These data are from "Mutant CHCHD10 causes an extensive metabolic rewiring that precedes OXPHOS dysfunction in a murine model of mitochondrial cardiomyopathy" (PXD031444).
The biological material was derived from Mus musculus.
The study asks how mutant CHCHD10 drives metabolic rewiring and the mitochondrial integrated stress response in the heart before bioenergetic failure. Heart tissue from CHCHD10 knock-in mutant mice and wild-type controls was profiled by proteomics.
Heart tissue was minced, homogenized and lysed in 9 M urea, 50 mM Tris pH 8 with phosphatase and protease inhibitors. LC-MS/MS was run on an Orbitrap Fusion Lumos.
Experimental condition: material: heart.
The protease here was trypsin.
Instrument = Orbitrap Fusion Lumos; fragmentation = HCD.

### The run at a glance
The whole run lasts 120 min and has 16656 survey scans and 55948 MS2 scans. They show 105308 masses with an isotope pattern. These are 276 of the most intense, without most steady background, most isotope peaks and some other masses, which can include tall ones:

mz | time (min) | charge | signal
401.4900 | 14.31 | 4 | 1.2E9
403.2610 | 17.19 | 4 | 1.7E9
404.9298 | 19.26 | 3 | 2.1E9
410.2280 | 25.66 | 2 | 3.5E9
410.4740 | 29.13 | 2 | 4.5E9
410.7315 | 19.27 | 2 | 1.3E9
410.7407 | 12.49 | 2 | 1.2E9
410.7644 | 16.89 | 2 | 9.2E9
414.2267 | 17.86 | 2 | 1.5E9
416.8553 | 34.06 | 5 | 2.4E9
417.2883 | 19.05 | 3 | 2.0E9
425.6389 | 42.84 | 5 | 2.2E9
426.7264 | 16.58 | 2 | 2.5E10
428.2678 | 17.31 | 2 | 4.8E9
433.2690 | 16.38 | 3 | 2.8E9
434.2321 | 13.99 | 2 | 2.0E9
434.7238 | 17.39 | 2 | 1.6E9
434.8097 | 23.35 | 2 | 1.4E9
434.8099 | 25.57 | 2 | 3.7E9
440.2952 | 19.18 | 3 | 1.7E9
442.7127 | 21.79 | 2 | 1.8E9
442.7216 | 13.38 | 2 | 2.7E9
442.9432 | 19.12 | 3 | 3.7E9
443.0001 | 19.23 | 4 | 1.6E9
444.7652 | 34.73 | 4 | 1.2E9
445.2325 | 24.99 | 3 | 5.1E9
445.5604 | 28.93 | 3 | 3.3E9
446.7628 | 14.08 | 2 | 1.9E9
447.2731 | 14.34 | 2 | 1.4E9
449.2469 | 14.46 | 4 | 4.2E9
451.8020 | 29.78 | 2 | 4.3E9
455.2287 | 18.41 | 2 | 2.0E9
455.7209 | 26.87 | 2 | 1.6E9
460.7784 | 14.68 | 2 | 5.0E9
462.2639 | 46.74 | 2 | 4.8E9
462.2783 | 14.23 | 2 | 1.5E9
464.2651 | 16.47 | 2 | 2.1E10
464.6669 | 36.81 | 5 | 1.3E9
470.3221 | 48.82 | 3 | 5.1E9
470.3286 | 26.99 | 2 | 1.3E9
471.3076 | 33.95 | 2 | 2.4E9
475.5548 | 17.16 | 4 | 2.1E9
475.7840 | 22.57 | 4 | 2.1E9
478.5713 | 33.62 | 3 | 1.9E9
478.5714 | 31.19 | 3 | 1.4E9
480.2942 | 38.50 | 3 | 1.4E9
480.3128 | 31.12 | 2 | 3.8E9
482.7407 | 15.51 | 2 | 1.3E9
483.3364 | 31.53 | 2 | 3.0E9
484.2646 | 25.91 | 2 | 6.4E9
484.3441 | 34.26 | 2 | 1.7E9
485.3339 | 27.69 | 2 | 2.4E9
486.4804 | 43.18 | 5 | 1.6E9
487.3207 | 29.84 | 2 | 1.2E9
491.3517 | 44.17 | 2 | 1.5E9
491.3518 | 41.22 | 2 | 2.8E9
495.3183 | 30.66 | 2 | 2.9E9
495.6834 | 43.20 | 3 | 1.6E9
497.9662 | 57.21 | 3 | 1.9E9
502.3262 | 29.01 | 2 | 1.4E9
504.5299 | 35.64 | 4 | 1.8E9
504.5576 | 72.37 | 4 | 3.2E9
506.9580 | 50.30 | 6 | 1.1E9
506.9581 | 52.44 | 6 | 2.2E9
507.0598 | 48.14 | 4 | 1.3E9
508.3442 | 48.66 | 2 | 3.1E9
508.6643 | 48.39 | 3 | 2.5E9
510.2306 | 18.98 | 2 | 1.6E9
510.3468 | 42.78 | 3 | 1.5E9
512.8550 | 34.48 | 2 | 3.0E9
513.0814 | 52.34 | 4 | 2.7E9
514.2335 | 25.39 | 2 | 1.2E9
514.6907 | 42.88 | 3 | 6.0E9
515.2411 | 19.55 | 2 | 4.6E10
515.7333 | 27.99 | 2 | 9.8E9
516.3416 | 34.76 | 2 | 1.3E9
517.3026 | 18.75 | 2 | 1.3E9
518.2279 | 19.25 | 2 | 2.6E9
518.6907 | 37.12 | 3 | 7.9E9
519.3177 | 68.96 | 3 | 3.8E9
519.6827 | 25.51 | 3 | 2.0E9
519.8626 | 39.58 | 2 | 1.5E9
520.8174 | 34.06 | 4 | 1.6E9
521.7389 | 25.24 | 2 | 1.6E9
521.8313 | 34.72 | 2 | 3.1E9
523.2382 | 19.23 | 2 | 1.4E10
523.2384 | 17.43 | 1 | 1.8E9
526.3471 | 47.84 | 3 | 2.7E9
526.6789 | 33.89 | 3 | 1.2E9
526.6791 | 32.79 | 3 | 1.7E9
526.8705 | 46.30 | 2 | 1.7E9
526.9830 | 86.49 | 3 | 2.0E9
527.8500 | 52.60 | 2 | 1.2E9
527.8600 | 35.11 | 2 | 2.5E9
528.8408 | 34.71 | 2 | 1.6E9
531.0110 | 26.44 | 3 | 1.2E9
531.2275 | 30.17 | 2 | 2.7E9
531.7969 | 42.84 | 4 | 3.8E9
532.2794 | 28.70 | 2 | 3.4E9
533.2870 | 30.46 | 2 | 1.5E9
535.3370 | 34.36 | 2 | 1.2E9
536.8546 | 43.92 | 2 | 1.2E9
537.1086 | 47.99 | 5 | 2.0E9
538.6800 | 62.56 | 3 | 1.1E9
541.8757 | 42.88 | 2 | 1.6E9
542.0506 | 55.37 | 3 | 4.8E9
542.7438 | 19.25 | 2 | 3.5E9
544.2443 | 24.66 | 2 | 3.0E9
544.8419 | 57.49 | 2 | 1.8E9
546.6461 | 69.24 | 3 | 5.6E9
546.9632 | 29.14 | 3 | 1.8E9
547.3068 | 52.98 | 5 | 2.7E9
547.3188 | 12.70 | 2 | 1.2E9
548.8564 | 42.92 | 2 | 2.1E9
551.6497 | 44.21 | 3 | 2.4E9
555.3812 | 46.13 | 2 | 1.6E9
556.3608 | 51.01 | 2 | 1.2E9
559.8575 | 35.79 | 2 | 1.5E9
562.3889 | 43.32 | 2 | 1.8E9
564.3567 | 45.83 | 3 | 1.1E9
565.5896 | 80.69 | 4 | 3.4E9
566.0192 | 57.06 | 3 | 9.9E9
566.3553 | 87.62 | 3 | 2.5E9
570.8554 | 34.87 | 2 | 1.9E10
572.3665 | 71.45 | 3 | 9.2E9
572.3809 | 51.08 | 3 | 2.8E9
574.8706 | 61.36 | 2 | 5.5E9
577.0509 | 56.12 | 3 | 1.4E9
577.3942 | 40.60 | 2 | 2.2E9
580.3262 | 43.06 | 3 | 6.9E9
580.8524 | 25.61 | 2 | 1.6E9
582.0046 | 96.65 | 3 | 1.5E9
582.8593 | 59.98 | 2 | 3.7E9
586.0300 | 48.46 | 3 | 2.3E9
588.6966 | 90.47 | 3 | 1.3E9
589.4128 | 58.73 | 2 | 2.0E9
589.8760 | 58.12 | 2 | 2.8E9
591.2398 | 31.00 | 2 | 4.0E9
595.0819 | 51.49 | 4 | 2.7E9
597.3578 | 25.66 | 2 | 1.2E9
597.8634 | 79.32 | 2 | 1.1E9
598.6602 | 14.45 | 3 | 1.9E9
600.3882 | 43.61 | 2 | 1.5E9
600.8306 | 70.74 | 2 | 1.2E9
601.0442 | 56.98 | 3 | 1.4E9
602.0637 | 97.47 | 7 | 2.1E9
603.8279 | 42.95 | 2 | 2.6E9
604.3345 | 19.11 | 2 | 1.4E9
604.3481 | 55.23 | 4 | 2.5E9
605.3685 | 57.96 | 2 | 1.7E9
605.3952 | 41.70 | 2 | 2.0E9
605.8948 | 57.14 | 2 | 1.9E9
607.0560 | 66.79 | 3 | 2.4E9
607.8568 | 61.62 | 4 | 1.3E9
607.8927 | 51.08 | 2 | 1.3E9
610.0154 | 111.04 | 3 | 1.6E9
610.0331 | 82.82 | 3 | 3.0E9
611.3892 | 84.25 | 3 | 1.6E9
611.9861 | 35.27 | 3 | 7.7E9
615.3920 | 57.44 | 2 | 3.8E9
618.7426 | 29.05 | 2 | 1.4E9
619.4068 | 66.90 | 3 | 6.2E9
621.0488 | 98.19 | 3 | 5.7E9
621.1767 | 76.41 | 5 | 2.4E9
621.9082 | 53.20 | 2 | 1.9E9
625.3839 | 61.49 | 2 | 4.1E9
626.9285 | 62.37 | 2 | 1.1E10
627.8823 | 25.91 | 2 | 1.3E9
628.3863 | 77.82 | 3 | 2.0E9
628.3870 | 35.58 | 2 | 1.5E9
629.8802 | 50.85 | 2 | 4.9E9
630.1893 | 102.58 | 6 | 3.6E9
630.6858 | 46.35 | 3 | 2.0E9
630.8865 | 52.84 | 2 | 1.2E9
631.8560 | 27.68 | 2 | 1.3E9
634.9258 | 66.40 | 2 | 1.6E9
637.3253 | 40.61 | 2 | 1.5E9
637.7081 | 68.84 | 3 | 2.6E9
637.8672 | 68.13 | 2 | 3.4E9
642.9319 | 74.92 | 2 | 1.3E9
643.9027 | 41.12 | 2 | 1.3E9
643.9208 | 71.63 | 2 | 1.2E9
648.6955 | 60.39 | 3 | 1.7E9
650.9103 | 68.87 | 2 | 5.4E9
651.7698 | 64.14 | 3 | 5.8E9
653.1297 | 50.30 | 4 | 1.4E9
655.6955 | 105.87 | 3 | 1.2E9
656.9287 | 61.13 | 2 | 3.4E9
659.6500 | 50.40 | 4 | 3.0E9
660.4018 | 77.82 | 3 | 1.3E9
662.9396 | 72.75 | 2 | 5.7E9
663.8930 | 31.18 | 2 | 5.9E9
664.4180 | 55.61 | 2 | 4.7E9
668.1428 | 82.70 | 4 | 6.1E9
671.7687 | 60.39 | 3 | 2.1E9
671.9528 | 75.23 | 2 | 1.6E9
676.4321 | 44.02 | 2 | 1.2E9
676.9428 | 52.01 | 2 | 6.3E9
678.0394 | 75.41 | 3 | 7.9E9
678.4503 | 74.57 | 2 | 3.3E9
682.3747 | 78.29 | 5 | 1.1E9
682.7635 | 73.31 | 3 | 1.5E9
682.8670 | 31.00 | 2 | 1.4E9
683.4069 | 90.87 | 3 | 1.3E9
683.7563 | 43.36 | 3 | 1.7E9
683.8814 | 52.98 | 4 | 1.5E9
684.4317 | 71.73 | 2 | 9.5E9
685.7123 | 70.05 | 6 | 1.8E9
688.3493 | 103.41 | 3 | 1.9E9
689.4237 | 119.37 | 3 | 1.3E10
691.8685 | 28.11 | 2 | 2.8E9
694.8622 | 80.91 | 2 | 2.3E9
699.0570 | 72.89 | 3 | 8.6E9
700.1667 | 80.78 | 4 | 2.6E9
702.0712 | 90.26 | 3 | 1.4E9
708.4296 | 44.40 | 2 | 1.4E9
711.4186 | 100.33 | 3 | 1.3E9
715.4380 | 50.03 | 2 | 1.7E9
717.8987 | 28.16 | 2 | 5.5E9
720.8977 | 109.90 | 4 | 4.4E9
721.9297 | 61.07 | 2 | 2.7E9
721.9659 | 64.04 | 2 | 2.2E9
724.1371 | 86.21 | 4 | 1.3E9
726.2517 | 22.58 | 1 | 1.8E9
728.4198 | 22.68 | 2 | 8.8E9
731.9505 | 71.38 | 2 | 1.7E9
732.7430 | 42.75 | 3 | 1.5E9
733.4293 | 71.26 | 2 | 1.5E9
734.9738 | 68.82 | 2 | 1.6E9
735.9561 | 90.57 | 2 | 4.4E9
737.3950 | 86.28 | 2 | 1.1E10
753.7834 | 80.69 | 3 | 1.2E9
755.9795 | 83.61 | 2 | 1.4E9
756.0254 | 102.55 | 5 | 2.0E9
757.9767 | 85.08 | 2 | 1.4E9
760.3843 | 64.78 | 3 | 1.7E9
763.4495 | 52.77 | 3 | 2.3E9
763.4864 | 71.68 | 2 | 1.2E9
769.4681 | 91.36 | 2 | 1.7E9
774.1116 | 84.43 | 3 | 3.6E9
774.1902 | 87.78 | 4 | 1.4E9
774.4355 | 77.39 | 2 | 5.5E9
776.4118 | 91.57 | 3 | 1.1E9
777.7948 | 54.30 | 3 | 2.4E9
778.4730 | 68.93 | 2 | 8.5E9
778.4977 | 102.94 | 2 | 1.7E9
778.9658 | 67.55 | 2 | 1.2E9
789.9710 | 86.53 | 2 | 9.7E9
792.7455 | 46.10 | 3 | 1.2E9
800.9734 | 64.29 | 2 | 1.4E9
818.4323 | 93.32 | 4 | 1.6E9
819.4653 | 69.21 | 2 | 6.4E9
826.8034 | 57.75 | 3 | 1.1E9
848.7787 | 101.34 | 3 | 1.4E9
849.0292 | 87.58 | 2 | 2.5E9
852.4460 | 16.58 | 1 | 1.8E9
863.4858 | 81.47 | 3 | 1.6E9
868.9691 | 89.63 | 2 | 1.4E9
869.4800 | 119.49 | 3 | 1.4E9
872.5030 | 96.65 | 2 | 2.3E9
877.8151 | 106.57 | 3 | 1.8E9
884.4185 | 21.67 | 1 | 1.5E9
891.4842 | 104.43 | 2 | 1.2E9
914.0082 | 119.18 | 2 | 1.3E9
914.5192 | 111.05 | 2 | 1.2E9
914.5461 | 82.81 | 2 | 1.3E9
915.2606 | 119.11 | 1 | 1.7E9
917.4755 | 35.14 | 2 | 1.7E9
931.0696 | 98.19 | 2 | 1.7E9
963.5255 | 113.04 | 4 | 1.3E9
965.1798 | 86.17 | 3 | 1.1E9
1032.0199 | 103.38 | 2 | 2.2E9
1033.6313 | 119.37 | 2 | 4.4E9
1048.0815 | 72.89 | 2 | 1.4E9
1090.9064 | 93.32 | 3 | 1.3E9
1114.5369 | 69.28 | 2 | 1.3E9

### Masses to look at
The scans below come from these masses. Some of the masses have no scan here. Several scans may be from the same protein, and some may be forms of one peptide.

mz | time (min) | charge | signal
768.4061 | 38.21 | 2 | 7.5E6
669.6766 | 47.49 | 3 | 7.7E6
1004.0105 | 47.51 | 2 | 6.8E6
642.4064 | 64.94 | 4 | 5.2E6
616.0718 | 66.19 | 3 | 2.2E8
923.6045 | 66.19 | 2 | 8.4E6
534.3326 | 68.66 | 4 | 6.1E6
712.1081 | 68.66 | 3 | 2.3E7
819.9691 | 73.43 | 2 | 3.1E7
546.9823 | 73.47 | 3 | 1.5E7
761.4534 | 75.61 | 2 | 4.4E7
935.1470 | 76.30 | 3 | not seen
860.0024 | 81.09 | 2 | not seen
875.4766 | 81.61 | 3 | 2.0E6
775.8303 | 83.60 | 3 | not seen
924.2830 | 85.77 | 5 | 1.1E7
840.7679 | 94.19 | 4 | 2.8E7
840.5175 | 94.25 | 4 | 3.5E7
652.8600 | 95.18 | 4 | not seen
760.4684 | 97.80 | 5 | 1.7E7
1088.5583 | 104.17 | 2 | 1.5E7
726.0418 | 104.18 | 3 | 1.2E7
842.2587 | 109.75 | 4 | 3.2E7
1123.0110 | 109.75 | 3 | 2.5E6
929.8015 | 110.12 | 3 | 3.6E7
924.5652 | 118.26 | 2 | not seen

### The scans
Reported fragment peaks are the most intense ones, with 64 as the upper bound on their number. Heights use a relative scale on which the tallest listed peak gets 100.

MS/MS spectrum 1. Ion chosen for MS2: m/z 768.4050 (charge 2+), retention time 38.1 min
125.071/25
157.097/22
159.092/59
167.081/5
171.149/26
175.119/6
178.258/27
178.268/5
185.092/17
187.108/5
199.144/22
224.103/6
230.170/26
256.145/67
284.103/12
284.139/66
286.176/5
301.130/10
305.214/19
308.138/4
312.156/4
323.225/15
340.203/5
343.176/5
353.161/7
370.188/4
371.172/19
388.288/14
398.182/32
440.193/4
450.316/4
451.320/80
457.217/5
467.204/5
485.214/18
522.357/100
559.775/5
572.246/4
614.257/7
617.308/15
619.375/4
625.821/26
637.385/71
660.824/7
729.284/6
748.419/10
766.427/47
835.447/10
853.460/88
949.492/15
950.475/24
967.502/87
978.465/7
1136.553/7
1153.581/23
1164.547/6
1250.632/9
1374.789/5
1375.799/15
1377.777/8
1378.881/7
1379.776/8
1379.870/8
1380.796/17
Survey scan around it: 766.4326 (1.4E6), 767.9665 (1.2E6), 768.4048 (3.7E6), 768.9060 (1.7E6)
Peptide call: VVSPWNSEDAK(tmtpro) (firm)
Explained peaks: 451.320 y1, 522.357 y2, 637.385 y3, 766.427 y4, 853.460 y5, 967.502 y6, 1153.581 y7, 1250.632 y8, 625.821 y8 2+, 199.144 b2, 286.176 b3, 619.375 y3-H2O, 748.419 y4-H2O, 835.447 y5-H2O, 949.492 y6-H2O, 950.475 y6-NH3, 1136.553 y7-NH3, 617.308 y8-NH3 2+, 660.824 y9-NH3 2+, 171.149 a2, 157.097 SP-CO internal, 167.081 SP-H2O internal, 185.092 SP internal, 187.108 VS internal, 256.145 PW-CO internal, 284.139 PW internal, 301.130 WN internal, 353.161 SPW-H2O internal, 371.172 SPW internal, 398.182 PWN internal, 485.214 SPWN internal, 614.257 PWNSE internal, 729.284 PWNSED internal, 159.092 immonium W, 305.214 whole tag

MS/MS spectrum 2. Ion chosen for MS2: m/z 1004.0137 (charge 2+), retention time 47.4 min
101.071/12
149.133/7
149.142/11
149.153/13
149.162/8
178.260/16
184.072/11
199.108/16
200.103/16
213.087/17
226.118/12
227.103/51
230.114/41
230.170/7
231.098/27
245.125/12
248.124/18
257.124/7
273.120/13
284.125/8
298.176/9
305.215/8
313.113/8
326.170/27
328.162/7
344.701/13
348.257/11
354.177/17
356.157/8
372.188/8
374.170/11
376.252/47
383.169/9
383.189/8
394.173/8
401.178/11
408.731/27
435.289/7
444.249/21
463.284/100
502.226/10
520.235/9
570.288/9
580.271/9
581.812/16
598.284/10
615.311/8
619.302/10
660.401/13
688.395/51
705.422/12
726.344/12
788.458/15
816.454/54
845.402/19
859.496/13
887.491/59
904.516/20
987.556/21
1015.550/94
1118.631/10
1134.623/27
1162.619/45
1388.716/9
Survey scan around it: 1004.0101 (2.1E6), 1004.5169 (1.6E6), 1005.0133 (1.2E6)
Peptide call: (tmtpro)-ASPQQAQFPEVGSGAQT (firm)
Explained peaks: 248.124 y2, 520.235 y6, 619.302 y7, 845.402 y9, 376.252 b1, 463.284 b2, 688.395 b4, 816.454 b5, 887.491 b6, 1015.550 b7, 1162.619 b8, 1388.716 b10, 230.114 y2-H2O, 231.098 y2-NH3, 502.226 y6-H2O, 348.257 a1, 435.289 a2, 660.401 a4, 788.458 a5, 859.496 a6, 987.556 a7, 1134.623 a8, 199.108 PE-CO internal, 200.103 QA internal, 226.118 PQ internal, 227.103 PE internal, 257.124 QQ internal, 273.120 GSGA internal, 326.170 PEV internal, 328.162 QQA internal, 354.177 PQQ internal, 374.170 FPE internal, 101.071 immonium Q, 305.215 whole tag

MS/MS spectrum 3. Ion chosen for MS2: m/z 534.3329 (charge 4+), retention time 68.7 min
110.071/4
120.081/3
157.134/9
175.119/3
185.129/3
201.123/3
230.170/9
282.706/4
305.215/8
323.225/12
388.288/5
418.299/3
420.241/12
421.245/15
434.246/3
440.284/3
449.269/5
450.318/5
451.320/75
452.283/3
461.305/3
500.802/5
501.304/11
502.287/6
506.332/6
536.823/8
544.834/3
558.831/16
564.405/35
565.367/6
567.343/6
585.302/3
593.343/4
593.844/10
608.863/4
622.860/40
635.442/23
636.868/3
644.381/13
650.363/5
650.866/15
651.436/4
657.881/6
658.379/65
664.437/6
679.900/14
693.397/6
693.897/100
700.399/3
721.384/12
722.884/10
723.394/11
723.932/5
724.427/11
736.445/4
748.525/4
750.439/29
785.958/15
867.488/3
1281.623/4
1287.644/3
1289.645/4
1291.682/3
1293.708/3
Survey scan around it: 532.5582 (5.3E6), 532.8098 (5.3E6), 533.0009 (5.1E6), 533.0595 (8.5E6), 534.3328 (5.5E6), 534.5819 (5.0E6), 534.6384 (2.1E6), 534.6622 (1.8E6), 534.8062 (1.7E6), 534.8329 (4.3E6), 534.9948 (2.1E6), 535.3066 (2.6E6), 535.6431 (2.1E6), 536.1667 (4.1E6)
Peptide call: (tmtpro)-SINRPMLQAAIALK(tmtpro) (firm)
Explained peaks: 451.320 y1, 564.405 y2, 282.706 y2 2+, 635.442 y3, 748.525 y4, 502.287 b6 2+, 558.831 b7 2+, 622.860 b8 2+, 658.379 b9 2+, 693.897 b10 2+, 750.439 b11 2+, 785.958 b12 2+, 157.134 AI-CO internal, 185.129 AI internal, 305.215 whole tag

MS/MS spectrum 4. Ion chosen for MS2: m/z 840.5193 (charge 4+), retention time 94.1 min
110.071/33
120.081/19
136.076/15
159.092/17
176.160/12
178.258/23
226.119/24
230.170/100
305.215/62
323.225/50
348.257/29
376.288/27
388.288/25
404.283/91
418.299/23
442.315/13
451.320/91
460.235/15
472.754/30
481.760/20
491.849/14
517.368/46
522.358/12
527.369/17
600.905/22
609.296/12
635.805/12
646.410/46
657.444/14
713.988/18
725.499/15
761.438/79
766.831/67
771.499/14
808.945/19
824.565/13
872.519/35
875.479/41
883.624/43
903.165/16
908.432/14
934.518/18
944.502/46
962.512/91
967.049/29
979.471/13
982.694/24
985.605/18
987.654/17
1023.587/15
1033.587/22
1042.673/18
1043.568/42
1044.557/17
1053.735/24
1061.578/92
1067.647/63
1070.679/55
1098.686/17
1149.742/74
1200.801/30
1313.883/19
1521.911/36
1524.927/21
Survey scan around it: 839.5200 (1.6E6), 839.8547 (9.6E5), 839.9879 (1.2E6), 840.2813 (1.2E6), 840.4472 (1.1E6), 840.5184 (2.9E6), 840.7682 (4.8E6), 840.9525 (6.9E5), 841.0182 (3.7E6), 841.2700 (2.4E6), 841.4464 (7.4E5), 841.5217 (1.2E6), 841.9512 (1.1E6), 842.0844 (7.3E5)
Peptide call: (tmtpro)-VLEDNSVPQVK(tmtpro)DIIFAVK(tmtpro)K(tmtpro) (firm)
Explained peaks: 451.320 y1, 883.624 y2, 442.315 y2 2+, 982.694 y3, 491.849 y3 2+, 1053.735 y4, 527.369 y4 2+, 1200.801 y5, 600.905 y5 2+, 1313.883 y6, 657.444 y6 2+, 713.988 y7 2+, 771.499 y8 2+, 987.654 y9 2+, 1149.742 y12 2+, 766.831 y12 3+, 404.283 b1, 517.368 b2, 646.410 b3, 761.438 b4, 875.479 b5, 962.512 b6, 1061.578 b7, 967.049 b12 2+, 1023.587 b13 2+, 944.502 b6-H2O, 1043.568 b7-H2O, 1044.557 b7-NH3, 376.288 a1, 934.518 a6, 1033.587 a7, 226.119 PQ internal, 872.519 PQVK(tmtpro)D internal, 985.605 PQVK(tmtpro)DI internal, 120.081 immonium F, 305.215 whole tag

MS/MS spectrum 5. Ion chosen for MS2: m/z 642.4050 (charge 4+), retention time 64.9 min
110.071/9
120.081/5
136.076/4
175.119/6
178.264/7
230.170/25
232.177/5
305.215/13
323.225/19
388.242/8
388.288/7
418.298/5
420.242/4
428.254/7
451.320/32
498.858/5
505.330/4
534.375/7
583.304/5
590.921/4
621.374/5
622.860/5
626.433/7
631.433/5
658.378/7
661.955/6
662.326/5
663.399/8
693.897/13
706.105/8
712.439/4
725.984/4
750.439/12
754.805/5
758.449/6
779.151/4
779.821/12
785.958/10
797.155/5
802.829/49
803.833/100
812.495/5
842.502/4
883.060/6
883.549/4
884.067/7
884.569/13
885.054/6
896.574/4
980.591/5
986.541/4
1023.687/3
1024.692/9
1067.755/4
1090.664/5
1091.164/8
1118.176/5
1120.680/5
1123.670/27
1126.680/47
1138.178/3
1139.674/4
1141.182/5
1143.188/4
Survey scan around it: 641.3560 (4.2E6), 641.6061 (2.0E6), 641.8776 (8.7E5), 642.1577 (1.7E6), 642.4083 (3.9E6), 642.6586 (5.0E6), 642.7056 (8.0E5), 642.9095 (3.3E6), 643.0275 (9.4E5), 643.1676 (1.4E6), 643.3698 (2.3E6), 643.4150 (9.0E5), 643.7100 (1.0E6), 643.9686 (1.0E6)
Against scan 3, this peptide measures about 432.29 Da heavier. Recurring here: that scan's b8 2+, b9 2+, b10 2+, b11 2+, b12 2+ and y1. Moved by the same mass, divided by the ion's charge: that scan's y2 2+ to 498.858 (y3 2+ here), y3 to 1067.755 (y4 here).
Peptide call: (tmtpro)-SINRPMLQAAIALK(tmtpro)K(tmtpro) (firm)
Explained peaks: 451.320 y1, 498.858 y3 2+, 1067.755 y4, 534.375 y4 2+, 590.921 y5 2+, 626.433 y6 2+, 661.955 y7 2+, 725.984 y8 2+, 896.574 y11 2+, 505.330 b2, 388.242 b4 2+, 622.860 b8 2+, 658.378 b9 2+, 693.897 b10 2+, 750.439 b11 2+, 785.958 b12 2+, 842.502 b13 2+, 706.105 b14 3+, 758.449 b4-NH3, 428.254 b5-NH3 2+, 986.541 b6-NH3, 305.215 whole tag

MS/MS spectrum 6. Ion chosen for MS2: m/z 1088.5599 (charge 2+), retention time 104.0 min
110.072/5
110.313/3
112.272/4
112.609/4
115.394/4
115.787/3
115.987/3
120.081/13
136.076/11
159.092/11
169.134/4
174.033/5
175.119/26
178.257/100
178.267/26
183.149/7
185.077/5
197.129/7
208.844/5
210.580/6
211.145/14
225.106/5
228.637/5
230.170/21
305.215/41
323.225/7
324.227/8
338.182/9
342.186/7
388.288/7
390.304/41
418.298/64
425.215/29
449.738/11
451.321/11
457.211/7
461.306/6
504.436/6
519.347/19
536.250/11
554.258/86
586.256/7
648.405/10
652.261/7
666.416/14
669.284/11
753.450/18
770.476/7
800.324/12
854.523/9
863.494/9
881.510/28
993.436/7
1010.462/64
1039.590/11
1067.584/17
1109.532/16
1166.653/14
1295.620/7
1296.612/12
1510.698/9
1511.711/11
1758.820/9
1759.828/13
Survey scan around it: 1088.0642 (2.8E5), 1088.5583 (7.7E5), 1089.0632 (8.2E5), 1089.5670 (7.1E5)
Peptide call: (tmtpro)-ITFSQWVPLMDESYR (firm)
Explained peaks: 175.119 y1, 338.182 y2, 425.215 y3, 554.258 y4, 669.284 y5, 800.324 y6, 457.211 y7 2+, 1010.462 y8, 1109.532 y9, 1295.620 y10, 1510.698 y12, 1758.820 y14, 418.298 b1, 519.347 b2, 666.416 b3, 753.450 b4, 881.510 b5, 1067.584 b6, 1166.653 b7, 536.250 y4-H2O, 652.261 y5-NH3, 993.436 y8-NH3, 648.405 b3-H2O, 863.494 b5-H2O, 390.304 a1, 1039.590 a6, 169.134 VP-CO internal, 183.149 PL-CO internal, 197.129 VP internal, 211.145 PL internal, 342.186 PLM internal, 586.256 PLMDE internal, 120.081 immonium F, 136.076 immonium Y, 159.092 immonium W, 305.215 whole tag, 1511.711 y12 isotope, 1759.828 y14 isotope

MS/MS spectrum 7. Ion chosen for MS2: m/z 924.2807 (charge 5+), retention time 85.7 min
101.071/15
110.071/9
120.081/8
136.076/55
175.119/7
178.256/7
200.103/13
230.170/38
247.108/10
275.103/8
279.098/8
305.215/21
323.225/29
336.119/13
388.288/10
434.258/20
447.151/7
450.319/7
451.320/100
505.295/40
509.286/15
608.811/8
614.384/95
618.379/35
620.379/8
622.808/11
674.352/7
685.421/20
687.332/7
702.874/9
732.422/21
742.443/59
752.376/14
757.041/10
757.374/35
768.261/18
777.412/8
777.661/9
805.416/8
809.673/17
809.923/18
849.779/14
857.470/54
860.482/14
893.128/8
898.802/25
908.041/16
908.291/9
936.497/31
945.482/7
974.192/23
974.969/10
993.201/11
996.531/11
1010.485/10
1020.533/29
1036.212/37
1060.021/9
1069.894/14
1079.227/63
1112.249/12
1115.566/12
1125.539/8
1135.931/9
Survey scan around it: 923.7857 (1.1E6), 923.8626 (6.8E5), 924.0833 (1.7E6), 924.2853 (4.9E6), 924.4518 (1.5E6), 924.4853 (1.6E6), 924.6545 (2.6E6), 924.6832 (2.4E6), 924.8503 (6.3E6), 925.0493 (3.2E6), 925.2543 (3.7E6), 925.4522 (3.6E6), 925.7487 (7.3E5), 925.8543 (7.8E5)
Peptide call: (tmtpro)-EAINQGM(ox)DEELERDEK(tmtpro)VFLLGEEVAQYDGAYK(tmtpro) (good)
Explained peaks: 451.320 y1, 614.384 y2, 685.421 y3, 742.443 y4, 857.470 y5, 1020.533 y6, 434.258 b1, 505.295 b2, 618.379 b3, 732.422 b4, 860.482 b5, 1115.566 b8-CH4SO, 200.103 AQ internal, 279.098 YD internal, 336.119 YDG internal, 101.071 immonium Q, 120.081 immonium F, 136.076 immonium Y, 305.215 whole tag

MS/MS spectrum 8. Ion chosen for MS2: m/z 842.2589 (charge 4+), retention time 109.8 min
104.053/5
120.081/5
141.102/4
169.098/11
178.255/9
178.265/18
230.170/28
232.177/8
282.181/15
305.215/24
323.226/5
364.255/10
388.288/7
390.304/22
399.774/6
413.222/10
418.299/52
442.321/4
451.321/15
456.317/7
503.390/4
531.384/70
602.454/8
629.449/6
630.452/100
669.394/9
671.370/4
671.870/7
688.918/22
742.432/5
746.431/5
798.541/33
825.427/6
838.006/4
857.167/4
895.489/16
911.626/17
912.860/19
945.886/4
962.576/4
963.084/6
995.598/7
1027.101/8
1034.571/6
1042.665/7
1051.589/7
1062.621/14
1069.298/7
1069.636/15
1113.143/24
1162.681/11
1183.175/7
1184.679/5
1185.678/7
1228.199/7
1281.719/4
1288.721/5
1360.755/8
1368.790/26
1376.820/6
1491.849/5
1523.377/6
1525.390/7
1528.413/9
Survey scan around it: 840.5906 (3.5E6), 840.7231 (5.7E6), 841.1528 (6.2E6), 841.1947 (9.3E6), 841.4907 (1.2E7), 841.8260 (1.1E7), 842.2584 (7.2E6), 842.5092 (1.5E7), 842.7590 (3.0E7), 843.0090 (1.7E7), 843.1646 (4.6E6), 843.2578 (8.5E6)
Peptide call: (tmtpro)-ILVPALMVTAEK(tmtpro)DIVLRPEMSK(tmtpro) (firm)
Explained peaks: 451.321 y1, 669.394 y3, 895.489 y5, 1051.589 y6, 1376.820 y9, 688.918 y9 2+, 1491.849 y10, 746.431 y10 2+, 962.576 y11 2+, 1027.101 y12 2+, 1062.621 y13 2+, 1113.143 y14 2+, 742.432 y14 3+, 1162.681 y15 2+, 1228.199 y16 2+, 1368.790 y19 2+, 912.860 y19 3+, 945.886 y20 3+, 418.299 b1, 531.384 b2, 630.452 b3, 798.541 b5, 911.626 b6, 1042.665 b7, 995.598 b13 2+, 1034.571 y6-NH3, 390.304 a1, 503.390 a2, 602.454 a3, 838.006 p-NH3 4+, 141.102 PA-CO internal, 169.098 PA internal, 282.181 PAL internal, 413.222 PALM internal, 104.053 immonium M, 305.215 whole tag, 963.084 y11 2+ isotope

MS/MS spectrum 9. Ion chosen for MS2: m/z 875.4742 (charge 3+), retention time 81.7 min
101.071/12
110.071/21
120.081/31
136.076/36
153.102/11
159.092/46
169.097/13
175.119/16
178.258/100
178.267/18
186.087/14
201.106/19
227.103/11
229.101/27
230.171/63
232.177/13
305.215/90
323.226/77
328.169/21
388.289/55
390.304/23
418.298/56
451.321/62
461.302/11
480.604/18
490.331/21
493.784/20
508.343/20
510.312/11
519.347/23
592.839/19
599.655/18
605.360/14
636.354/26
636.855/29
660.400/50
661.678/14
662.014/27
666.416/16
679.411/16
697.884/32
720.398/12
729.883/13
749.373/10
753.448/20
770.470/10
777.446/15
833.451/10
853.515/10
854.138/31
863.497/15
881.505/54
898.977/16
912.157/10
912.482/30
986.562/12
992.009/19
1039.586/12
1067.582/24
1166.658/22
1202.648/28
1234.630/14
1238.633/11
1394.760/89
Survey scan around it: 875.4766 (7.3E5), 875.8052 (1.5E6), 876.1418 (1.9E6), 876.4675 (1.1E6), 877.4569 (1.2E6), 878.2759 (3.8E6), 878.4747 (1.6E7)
Against scan 6, this peptide measures about 448.30 Da heavier. The peaks in common include scan 6's b1, b2, b3, b4, b5, b6 and b7.
Peptide call: (tmtpro)-ITFSQWVPLM(ox)DESYRK(tmtpro) (firm)
Explained peaks: 451.321 y1, 986.562 y5, 493.784 y5 2+, 729.883 y9 2+, 418.298 b1, 519.347 b2, 666.416 b3, 753.448 b4, 881.505 b5, 1067.582 b6, 1166.658 b7, 1394.760 y9-CH4SO, 697.884 y9-CH4SO 2+, 863.497 b5-H2O, 390.304 a1, 853.515 a5, 1039.586 a6, 854.138 p-CH4SO 3+, 101.071 immonium Q, 120.081 immonium F, 136.076 immonium Y, 159.092 immonium W, 305.215 whole tag

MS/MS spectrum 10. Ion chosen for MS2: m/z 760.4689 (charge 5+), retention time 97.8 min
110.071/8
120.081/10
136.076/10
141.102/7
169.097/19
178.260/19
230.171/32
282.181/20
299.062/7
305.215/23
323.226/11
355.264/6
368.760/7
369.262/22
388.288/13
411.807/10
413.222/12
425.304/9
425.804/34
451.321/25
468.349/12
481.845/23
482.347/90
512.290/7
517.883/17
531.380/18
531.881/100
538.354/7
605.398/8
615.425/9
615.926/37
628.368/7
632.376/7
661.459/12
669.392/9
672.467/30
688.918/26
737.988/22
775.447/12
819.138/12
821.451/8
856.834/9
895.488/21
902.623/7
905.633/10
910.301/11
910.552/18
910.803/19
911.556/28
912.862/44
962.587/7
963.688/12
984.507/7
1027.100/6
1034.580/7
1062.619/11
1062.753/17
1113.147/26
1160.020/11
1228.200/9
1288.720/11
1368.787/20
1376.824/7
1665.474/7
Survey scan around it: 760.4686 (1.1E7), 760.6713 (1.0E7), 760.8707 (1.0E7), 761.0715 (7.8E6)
Relative to scan 8, the neutral mass is about 432.30 Da heavier. Shared peaks include that scan's y9 2+, y11 2+, y12 2+, y13 2+, y14 2+, y16 2+, y19 2+ and y19 3+. Moved by the same mass: scan 8's b2 to 963.688 (b3 here), b3 to 1062.753 (b4 here).
Peptide call: (tmtpro)-K(tmtpro)ILVPALMVTAEK(tmtpro)DIVLRPEMSK(tmtpro) (firm)
Explained peaks: 451.321 y1, 538.354 y2, 669.392 y3, 895.488 y5, 632.376 y8 2+, 1376.824 y9, 688.918 y9 2+, 962.587 y11 2+, 1027.100 y12 2+, 1062.619 y13 2+, 1113.147 y14 2+, 1228.200 y16 2+, 819.138 y16 3+, 856.834 y17 3+, 1368.787 y19 2+, 912.862 y19 3+, 369.262 b1 2+, 425.804 b2 2+, 963.688 b3, 482.347 b3 2+, 1062.753 b4, 531.881 b4 2+, 615.926 b6 2+, 672.467 b7 2+, 737.988 b8 2+, 141.102 PA-CO internal, 169.097 PA internal, 282.181 PAL internal, 413.222 PALM internal, 512.290 PALMV internal, 305.215 whole tag

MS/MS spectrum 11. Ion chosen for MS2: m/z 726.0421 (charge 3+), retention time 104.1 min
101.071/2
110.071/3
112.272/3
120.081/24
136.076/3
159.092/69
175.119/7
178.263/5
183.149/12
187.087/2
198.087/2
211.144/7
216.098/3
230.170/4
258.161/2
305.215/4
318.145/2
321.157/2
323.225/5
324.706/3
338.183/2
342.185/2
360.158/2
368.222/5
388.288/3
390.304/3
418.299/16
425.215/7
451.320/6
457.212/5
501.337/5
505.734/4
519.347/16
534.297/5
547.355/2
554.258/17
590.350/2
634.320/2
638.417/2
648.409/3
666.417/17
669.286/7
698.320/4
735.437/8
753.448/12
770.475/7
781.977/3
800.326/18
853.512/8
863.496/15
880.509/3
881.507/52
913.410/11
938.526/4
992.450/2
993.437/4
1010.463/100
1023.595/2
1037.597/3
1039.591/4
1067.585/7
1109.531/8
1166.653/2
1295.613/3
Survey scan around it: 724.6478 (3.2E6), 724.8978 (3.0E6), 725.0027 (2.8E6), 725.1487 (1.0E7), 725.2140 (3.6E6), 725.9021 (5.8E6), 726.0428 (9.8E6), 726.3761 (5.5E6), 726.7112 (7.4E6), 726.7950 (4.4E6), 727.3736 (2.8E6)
Same neutral mass as scan 6, at another charge and at about the same time. Recurring here: scan 6's y3, y4, y5, y6, y7 2+, y8, y9 and y10.
Peptide call: (tmtpro)-ITFSQWVPLMDESYR (firm)
Explained peaks: 175.119 y1, 338.183 y2, 425.215 y3, 554.258 y4, 669.286 y5, 800.326 y6, 913.410 y7, 457.212 y7 2+, 1010.463 y8, 505.734 y8 2+, 1109.531 y9, 1295.613 y10, 418.299 b1, 519.347 b2, 666.417 b3, 753.448 b4, 881.507 b5, 1067.585 b6, 1166.653 b7, 321.157 y2-NH3, 992.450 y8-H2O, 993.437 y8-NH3, 501.337 b2-H2O, 648.409 b3-H2O, 735.437 b4-H2O, 863.496 b5-H2O, 390.304 a1, 638.417 a3, 853.512 a5, 1039.591 a6, 183.149 PL-CO internal, 198.087 SQ-H2O internal, 211.144 PL internal, 216.098 SQ internal, 342.185 PLM internal, 360.158 LMD internal, 101.071 immonium Q, 120.081 immonium F, 136.076 immonium Y, 159.092 immonium W, 305.215 whole tag

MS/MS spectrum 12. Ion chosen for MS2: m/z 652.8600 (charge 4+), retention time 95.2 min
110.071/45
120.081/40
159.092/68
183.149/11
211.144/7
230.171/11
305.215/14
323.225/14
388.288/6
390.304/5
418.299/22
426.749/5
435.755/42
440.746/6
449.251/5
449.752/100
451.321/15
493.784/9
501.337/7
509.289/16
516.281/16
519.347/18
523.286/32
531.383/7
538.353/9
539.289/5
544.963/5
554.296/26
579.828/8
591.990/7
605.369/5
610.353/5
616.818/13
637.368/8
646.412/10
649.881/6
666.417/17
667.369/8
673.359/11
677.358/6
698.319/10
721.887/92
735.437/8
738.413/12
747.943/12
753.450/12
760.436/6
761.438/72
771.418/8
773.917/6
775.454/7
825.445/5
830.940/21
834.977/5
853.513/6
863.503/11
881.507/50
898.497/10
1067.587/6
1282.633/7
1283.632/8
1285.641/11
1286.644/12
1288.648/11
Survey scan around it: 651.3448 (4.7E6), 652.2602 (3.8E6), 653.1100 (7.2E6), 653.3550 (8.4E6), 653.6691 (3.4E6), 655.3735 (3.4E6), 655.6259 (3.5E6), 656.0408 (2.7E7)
Compared with scan 9, this peptide measures about 15.99 Da lighter. Recurring here: scan 9's b1, b2, b3, b4, b5, b6, y1 and y5 2+. Moved by the same mass, divided by the ion's charge: that scan's y9 2+ to 721.887.
Peptide call: (tmtpro)-ITFSQWVPLMDESYRK(tmtpro) (firm)
Explained peaks: 451.321 y1, 493.784 y5 2+, 616.818 y7 2+, 673.359 y8 2+, 721.887 y9 2+, 771.418 y10 2+, 418.299 b1, 519.347 b2, 666.417 b3, 753.450 b4, 881.507 b5, 1067.587 b6, 501.337 b2-H2O, 735.437 b4-H2O, 863.503 b5-H2O, 390.304 a1, 853.513 a5, 120.081 immonium F, 159.092 immonium W, 305.215 whole tag

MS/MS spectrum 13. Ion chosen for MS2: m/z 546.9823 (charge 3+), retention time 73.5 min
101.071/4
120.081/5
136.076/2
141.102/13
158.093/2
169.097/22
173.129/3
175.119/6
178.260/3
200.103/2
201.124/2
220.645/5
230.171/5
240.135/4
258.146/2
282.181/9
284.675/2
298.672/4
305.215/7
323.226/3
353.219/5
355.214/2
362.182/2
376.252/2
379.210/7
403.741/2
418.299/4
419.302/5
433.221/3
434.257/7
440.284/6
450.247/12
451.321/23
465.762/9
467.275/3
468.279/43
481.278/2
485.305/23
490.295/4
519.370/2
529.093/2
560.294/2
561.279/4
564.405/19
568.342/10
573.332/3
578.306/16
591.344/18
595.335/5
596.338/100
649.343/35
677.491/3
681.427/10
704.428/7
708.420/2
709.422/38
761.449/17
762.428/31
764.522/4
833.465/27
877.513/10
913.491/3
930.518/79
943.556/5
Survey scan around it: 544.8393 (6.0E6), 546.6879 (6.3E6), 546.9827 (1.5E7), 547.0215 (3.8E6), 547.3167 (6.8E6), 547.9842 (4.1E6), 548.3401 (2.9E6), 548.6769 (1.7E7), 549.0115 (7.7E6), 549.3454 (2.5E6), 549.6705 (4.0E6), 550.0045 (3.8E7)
Peptide call: (tmtpro)-YQIPALAQAGFR (firm)
Explained peaks: 175.119 y1, 379.210 y3, 450.247 y4, 578.306 y5, 649.343 y6, 762.428 y7, 833.465 y8, 930.518 y9, 465.762 y9 2+, 468.279 b1, 596.338 b2, 709.422 b3, 877.513 b5, 158.093 y1-NH3, 362.182 y3-NH3, 433.221 y4-NH3, 561.279 y5-NH3, 913.491 y9-NH3, 440.284 a1, 568.342 a2, 681.427 a3, 141.102 PA-CO internal, 169.097 PA internal, 200.103 AQ internal, 282.181 IPA internal, 353.219 PALA internal, 481.278 PALAQ internal, 101.071 immonium Q, 120.081 immonium F, 136.076 immonium Y, 305.215 whole tag

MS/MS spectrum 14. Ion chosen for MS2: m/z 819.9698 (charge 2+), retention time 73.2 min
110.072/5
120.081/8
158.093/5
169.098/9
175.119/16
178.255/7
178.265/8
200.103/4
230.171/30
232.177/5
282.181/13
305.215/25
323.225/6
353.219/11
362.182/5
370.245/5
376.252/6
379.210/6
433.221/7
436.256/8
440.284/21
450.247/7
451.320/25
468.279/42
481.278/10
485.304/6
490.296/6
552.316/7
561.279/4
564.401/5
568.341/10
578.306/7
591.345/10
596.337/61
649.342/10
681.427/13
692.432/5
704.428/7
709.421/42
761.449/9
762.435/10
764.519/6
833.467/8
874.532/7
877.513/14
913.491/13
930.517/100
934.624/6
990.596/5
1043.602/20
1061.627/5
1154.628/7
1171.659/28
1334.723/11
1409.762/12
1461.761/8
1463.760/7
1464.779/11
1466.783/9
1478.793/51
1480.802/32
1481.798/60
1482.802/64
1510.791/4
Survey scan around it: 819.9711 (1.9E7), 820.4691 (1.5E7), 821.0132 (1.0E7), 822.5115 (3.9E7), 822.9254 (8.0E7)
The same neutral mass as scan 13, in a different charge state and at about the same time. Recurring here: scan 13's b5, y1, y3, y4, y5, y6, y8 and y9.
Peptide call: (tmtpro)-YQIPALAQAGFR (firm)
Explained peaks: 175.119 y1, 379.210 y3, 450.247 y4, 578.306 y5, 649.342 y6, 833.467 y8, 930.517 y9, 1043.602 y10, 1171.659 y11, 468.279 b1, 596.337 b2, 709.421 b3, 877.513 b5, 990.596 b6, 1061.627 b7, 158.093 y1-NH3, 362.182 y3-NH3, 433.221 y4-NH3, 561.279 y5-NH3, 913.491 y9-NH3, 1154.628 y11-NH3, 440.284 a1, 568.341 a2, 681.427 a3, 169.098 PA internal, 200.103 AQ internal, 282.181 IPA internal, 353.219 PALA internal, 481.278 PALAQ internal, 552.316 PALAQA internal, 120.081 immonium F, 305.215 whole tag
Probable co-eluting peptide: (tmtpro)-ANTIGISLIK(tmtpro)/2 at m/z 819.53, with 451.320 y1, 490.296 b2, 591.345 b3, 704.428 b4, 761.449 b5, 764.519 y4, 874.532 b6, 934.624 y6

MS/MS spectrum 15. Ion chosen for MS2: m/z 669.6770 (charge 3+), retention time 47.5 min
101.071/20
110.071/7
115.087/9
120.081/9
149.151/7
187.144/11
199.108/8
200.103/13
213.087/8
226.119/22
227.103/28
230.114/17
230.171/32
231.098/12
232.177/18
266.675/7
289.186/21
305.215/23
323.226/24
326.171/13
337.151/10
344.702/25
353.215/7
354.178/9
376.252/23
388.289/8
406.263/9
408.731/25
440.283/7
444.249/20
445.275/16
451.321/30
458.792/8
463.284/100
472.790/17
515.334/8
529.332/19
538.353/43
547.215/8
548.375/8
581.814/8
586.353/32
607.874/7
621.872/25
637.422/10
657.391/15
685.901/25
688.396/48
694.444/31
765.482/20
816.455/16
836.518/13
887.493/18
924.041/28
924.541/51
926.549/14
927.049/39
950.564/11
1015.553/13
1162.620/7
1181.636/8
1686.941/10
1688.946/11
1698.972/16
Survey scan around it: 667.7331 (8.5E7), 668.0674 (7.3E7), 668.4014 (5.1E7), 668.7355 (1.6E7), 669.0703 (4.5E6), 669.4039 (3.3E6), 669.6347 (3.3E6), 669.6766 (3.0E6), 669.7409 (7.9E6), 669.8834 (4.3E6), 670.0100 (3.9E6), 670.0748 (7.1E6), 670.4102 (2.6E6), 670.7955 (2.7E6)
Same neutral mass as scan 2, at another charge and at about the same time. The peaks in common include scan 2's b1, b2, b4, b5, b6, b7 and b8.
Peptide call: (tmtpro)-ASPQQAQFPEVGSGAQT (good)
Explained peaks: 376.252 b1, 463.284 b2, 688.396 b4, 816.455 b5, 887.493 b6, 1015.553 b7, 1162.620 b8, 230.114 y2-H2O, 231.098 y2-NH3, 445.275 b2-H2O, 326.171 PEV internal, 354.178 PQQ internal, 101.071 immonium Q, 120.081 immonium F, 305.215 whole tag

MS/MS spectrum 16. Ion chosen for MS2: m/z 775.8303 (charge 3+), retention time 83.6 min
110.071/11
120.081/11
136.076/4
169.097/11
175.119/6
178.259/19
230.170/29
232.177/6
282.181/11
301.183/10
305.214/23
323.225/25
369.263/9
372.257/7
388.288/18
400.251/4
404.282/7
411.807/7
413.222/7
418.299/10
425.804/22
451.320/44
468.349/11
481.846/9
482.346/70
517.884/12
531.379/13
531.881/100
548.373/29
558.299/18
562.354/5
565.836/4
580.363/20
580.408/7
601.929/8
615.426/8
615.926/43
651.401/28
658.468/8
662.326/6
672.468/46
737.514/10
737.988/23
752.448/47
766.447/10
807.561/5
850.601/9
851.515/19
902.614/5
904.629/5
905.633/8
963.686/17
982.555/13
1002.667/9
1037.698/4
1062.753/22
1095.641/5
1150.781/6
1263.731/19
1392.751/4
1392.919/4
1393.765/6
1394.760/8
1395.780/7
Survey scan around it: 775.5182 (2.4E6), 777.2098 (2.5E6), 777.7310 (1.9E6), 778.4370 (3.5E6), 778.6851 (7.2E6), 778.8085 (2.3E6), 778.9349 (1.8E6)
Relative to scan 10, the neutral mass is about 1472.84 Da lighter. Recurring here: that scan's b3, b3 2+, b4, b4 2+, b6 2+, b7 2+, b8 2+ and y1.
Peptide call: (tmtpro)-K(tmtpro)ILVPALMVTAEK(tmtpro) (firm)
Explained peaks: 451.320 y1, 580.363 y2, 651.401 y3, 752.448 y4, 851.515 y5, 982.555 y6, 1095.641 y7, 1263.731 y9, 737.514 b1, 369.263 b1 2+, 850.601 b2, 425.804 b2 2+, 963.686 b3, 482.346 b3 2+, 1062.753 b4, 531.881 b4 2+, 580.408 b5 2+, 615.926 b6 2+, 672.468 b7 2+, 737.988 b8 2+, 562.354 y2-H2O, 169.097 PA internal, 282.181 PAL internal, 413.222 PALM internal, 305.214 whole tag

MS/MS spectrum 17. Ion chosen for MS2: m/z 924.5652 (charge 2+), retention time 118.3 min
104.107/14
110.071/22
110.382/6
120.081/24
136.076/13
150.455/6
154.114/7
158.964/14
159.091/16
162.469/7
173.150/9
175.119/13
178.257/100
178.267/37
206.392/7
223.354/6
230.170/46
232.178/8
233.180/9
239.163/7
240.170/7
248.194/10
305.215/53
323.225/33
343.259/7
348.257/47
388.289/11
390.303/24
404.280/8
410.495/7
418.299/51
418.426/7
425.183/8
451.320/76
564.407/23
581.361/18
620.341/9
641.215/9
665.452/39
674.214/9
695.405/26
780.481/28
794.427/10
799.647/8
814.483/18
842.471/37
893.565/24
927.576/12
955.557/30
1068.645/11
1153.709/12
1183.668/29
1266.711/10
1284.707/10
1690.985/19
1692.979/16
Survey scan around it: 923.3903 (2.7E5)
Peptide call: (tmtpro)-IYNFLLDTLK(tmtpro) (firm)
Explained peaks: 451.320 y1, 564.407 y2, 665.452 y3, 780.481 y4, 893.565 y5, 1153.709 y7, 418.299 b1, 581.361 b2, 695.405 b3, 842.471 b4, 955.557 b5, 1068.645 b6, 1183.668 b7, 1284.707 b8, 1266.711 b8-H2O, 390.303 a1, 814.483 a4, 425.183 YNF internal, 120.081 immonium F, 136.076 immonium Y, 305.215 whole tag

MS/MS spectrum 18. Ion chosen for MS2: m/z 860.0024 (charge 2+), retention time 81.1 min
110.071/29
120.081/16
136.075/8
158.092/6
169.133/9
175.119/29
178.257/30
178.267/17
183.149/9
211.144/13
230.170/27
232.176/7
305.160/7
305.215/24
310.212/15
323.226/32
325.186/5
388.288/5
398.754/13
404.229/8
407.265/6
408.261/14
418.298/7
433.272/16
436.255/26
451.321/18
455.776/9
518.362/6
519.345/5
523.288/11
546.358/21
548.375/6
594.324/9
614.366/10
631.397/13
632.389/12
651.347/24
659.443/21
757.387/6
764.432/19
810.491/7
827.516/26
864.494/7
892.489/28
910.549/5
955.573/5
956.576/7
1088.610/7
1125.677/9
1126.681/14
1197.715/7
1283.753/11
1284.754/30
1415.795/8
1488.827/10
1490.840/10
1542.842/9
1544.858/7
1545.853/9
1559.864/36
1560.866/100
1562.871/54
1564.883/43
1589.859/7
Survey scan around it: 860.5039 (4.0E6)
Peptide call: (tmtpro)-MSAGLQPVPIVFR (firm)
Explained peaks: 175.119 y1, 631.397 y5, 827.516 y7, 955.573 y8, 1125.677 y10, 1283.753 y12, 436.255 b1, 523.288 b2, 594.324 b3, 651.347 b4, 764.432 b5, 892.489 b6, 1088.610 b8, 158.092 y1-NH3, 305.160 y2-NH3, 404.229 y3-NH3, 614.366 y5-NH3, 810.491 y7-NH3, 408.261 a1, 864.494 a6, 310.212 VPI internal, 325.186 QPV internal, 407.265 PVPI internal, 120.081 immonium F, 305.215 whole tag

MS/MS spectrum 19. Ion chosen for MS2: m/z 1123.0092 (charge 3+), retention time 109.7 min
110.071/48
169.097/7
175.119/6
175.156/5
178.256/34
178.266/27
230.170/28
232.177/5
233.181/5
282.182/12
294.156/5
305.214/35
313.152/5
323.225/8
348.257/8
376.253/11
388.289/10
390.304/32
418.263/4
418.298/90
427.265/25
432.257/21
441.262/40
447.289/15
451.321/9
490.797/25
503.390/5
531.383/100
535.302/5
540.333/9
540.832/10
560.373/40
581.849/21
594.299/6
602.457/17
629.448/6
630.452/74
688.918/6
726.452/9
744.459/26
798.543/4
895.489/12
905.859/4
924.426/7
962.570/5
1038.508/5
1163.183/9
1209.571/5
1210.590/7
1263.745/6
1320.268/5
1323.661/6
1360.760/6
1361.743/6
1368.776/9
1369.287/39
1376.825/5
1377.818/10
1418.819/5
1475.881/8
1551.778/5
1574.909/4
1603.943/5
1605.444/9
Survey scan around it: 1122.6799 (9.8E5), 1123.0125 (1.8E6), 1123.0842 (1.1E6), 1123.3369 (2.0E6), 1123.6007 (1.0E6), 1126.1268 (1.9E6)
Peptide call: (tmtpro)-ILVPALMVTAEK(tmtpro)DIVLRPEMSK(tmtpro) selected as M+1 (good)
Explained peaks: 451.321 y1, 895.489 y5, 1263.745 y8, 1376.825 y9, 688.918 y9 2+, 1320.268 y18 2+, 1368.776 y19 2+, 418.298 b1, 531.383 b2, 630.452 b3, 798.543 b5, 390.304 a1, 503.390 a2, 602.457 a3, 282.182 PAL internal, 305.214 whole tag, 1369.287 y19 2+ isotope, 1377.818 y9 isotope

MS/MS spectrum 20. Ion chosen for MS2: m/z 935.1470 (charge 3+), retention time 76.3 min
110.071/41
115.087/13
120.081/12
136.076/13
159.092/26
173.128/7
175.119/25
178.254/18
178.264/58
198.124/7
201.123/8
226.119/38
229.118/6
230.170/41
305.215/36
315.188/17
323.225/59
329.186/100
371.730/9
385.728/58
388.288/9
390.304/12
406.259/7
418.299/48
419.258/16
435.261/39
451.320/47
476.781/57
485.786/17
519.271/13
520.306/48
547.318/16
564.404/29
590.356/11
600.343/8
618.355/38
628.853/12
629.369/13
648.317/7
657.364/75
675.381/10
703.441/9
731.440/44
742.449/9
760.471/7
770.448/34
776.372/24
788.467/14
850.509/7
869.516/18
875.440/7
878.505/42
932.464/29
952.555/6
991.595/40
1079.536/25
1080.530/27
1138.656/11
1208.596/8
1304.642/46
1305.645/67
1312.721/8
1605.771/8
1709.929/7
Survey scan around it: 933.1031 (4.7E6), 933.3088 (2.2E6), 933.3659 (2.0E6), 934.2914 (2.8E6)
Peptide call: (tmtpro)-TNHLVTVEGGWPQFGVGAEIC(cam)AR selected as M+1 (fair); (tmtpro)-TNHLVTVEGGWPQ(deam)FGVGAEIC(cam)AR (speculative)
Explained peaks for the leading candidate: 175.119 y1, 519.271 y4, 648.317 y5, 776.372 y7, 875.440 y8, 932.464 y9, 1079.536 y10, 1304.642 y12, 406.259 b1, 520.306 b2, 657.364 b3, 329.186 b3 2+, 770.448 b4, 385.728 b4 2+, 869.516 b5, 435.261 b5 2+, 485.786 b6 2+, 1312.721 b10, 952.555 b6-H2O, 476.781 b6-H2O 2+, 629.369 a3, 742.449 a4, 173.128 VT-CO internal, 198.124 PQ-CO internal, 201.123 VT internal, 226.119 PQ internal, 229.118 VE internal, 110.071 immonium H, 120.081 immonium F, 159.092 immonium W, 305.215 whole tag, 1080.530 y10 isotope, 1305.645 y12 isotope

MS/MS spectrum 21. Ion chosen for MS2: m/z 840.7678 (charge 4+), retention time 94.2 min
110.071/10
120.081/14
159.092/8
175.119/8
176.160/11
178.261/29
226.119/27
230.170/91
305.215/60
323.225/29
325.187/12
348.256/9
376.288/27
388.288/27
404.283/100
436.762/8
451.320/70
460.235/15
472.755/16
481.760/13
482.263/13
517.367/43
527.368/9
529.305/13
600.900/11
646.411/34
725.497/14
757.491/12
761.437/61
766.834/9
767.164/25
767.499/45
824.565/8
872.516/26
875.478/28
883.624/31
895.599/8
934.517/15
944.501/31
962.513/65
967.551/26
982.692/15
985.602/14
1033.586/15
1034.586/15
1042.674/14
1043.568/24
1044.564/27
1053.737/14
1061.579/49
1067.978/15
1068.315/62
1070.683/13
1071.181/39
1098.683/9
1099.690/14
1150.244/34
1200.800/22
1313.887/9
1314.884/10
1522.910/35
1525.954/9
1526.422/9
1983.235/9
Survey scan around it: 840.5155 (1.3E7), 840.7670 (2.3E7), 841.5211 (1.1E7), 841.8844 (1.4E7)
Peptide call: (tmtpro)-VLEDNSVPQVK(tmtpro)DIIFAVK(tmtpro)K(tmtpro) selected as M+1 (fair); (tmtpro)-VLEDNSVPQ(deam)VK(tmtpro)DIIFAVK(tmtpro)K(tmtpro) (speculative)
Explained peaks for the leading candidate: 451.320 y1, 883.624 y2, 982.692 y3, 1053.737 y4, 527.368 y4 2+, 1200.800 y5, 600.900 y5 2+, 1313.887 y6, 766.834 y12 3+, 404.283 b1, 517.367 b2, 646.411 b3, 761.437 b4, 875.478 b5, 962.513 b6, 1061.579 b7, 944.501 b6-H2O, 1043.568 b7-H2O, 1044.564 b7-NH3, 376.288 a1, 934.517 a6, 1033.586 a7, 226.119 PQ internal, 325.187 VPQ internal, 757.491 PQVK(tmtpro) internal, 872.516 PQVK(tmtpro)D internal, 985.602 PQVK(tmtpro)DI internal, 120.081 immonium F, 305.215 whole tag, 767.164 y12 3+ isotope, 767.499 y12 3+ 2nd isotope, 1034.586 a7 isotope, 1314.884 y6 isotope

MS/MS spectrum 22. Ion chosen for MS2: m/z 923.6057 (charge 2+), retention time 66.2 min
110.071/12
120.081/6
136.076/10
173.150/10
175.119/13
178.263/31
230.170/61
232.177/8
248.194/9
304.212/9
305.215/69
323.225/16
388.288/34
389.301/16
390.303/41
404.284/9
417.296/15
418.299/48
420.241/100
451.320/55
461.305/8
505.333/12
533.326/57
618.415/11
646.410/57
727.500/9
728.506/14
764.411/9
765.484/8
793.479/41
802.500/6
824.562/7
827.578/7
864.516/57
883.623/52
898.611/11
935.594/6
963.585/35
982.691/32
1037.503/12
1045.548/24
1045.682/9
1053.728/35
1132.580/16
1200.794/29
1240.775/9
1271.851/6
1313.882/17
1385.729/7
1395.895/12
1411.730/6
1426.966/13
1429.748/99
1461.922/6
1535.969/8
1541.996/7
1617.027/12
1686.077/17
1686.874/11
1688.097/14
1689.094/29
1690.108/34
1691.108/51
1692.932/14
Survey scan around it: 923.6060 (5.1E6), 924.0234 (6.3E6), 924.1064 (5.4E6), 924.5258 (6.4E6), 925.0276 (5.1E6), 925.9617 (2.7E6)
Compared with scan 4, the neutral mass is about 1512.85 Da lighter. Recurring here: that scan's y1, y2, y3, y4, y5 and y6.
Peptide call: (tmtpro)-DIIFAVK(tmtpro)K(tmtpro) (firm)
Explained peaks: 451.320 y1, 883.623 y2, 982.691 y3, 1053.728 y4, 1200.794 y5, 1313.882 y6, 1426.966 y7, 420.241 b1, 533.326 b2, 646.410 b3, 793.479 b4, 864.516 b5, 963.585 b6, 1395.895 b7, 505.333 a2, 618.415 a3, 765.484 a4, 935.594 a6, 120.081 immonium F, 305.215 whole tag

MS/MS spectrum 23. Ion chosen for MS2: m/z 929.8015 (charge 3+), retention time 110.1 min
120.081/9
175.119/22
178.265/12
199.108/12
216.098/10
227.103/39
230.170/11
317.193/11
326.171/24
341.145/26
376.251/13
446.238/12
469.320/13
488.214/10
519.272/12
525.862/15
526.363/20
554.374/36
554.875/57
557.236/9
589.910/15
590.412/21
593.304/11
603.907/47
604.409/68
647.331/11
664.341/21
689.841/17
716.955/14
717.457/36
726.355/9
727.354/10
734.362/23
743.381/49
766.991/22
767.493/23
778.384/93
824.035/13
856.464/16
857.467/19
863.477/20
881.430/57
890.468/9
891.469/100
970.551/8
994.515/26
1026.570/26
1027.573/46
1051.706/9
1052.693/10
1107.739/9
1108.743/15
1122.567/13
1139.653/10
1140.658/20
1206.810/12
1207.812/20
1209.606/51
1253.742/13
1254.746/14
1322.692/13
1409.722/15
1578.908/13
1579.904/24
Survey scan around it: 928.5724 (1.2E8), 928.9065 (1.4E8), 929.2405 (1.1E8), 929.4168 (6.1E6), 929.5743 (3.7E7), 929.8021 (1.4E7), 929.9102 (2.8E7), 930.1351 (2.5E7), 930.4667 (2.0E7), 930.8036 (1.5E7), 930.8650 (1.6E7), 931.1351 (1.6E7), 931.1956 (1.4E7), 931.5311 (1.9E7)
Peptide call: (tmtpro)-AC(cam)GANLPENFSISQIFSQAMAAR (firm)
Explained peaks: 175.119 y1, 317.193 y3, 519.272 y5, 647.331 y6, 734.362 y7, 881.430 y8, 994.515 y9, 1122.567 y10, 1209.606 y11, 1322.692 y12, 1409.722 y13, 376.251 b1, 593.304 b3, 664.341 b4, 778.384 b5, 891.469 b6, 863.477 a6, 341.145 PEN internal, 488.214 PENF internal, 120.081 immonium F

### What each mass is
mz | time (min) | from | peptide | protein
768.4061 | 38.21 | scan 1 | VVSPWNSEDAK(tmtpro) | Pdhb
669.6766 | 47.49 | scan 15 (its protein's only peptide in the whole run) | (tmtpro)-ASPQQAQFPEVGSGAQT | Pnkd (rests on one peptide)
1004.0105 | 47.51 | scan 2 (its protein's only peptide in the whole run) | (tmtpro)-ASPQQAQFPEVGSGAQT | Pnkd (rests on one peptide)
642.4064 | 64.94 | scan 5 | (tmtpro)-SINRPMLQAAIALK(tmtpro)K(tmtpro) | Ephx2
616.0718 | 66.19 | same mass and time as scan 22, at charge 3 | (tmtpro)-DIIFAVK(tmtpro)K(tmtpro) | Pdhb
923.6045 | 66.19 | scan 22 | (tmtpro)-DIIFAVK(tmtpro)K(tmtpro) | Pdhb
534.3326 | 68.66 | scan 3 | (tmtpro)-SINRPMLQAAIALK(tmtpro) | Ephx2
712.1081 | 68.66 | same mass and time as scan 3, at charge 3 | (tmtpro)-SINRPMLQAAIALK(tmtpro) | Ephx2
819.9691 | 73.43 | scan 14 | (tmtpro)-YQIPALAQAGFR | Ephx2
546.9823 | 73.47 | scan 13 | (tmtpro)-YQIPALAQAGFR | Ephx2
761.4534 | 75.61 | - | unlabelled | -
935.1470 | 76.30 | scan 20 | (tmtpro)-TNHLVTVEGGWPQFGVGAEIC(cam)AR selected as M+1 (uncertain) | Pdhb
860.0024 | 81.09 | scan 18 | (tmtpro)-MSAGLQPVPIVFR | Pdhb
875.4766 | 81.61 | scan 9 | (tmtpro)-ITFSQWVPLM(ox)DESYRK(tmtpro) | Ephx2
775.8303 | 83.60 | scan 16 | (tmtpro)-K(tmtpro)ILVPALMVTAEK(tmtpro) | Ephx2
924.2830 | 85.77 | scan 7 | (tmtpro)-EAINQGM(ox)DEELERDEK(tmtpro)VFLLGEEVAQYDGAYK(tmtpro) | Pdhb
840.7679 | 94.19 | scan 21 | (tmtpro)-VLEDNSVPQVK(tmtpro)DIIFAVK(tmtpro)K(tmtpro) selected as M+1 (uncertain) | Pdhb
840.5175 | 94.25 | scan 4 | (tmtpro)-VLEDNSVPQVK(tmtpro)DIIFAVK(tmtpro)K(tmtpro) | Pdhb
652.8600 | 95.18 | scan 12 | (tmtpro)-ITFSQWVPLMDESYRK(tmtpro) | Ephx2
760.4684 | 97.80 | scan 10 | (tmtpro)-K(tmtpro)ILVPALMVTAEK(tmtpro)DIVLRPEMSK(tmtpro) | Ephx2
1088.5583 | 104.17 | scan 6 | (tmtpro)-ITFSQWVPLMDESYR | Ephx2
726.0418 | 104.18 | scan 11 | (tmtpro)-ITFSQWVPLMDESYR | Ephx2
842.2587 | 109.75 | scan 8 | (tmtpro)-ILVPALMVTAEK(tmtpro)DIVLRPEMSK(tmtpro) | Ephx2
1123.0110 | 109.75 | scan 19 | (tmtpro)-ILVPALMVTAEK(tmtpro)DIVLRPEMSK(tmtpro) selected as M+1 | Ephx2
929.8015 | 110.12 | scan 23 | (tmtpro)-AC(cam)GANLPENFSISQIFSQAMAAR | Ephx2
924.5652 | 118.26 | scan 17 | (tmtpro)-IYNFLLDTLK(tmtpro) | Ephx2

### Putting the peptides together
- Scans 1, 4, 7, 18, 20, 21 and 22: 6 peptides of Pyruvate dehydrogenase E1 component subunit beta, mitochondrial (Pdhb, Q9D051). These scans cover residues 37-68, 133-145, 174-184, 286-308 and 337-355 of its 359 residues.
- Scans 3, 5, 6, 8, 9, 10, 11, 12, 13, 14, 16, 17, 19 and 23: 10 peptides of Bifunctional epoxide hydrolase 2 (Ephx2, P34914). These scans cover residues 58-73, 77-114, 165-174, 274-285 and 482-504 of its 554 residues.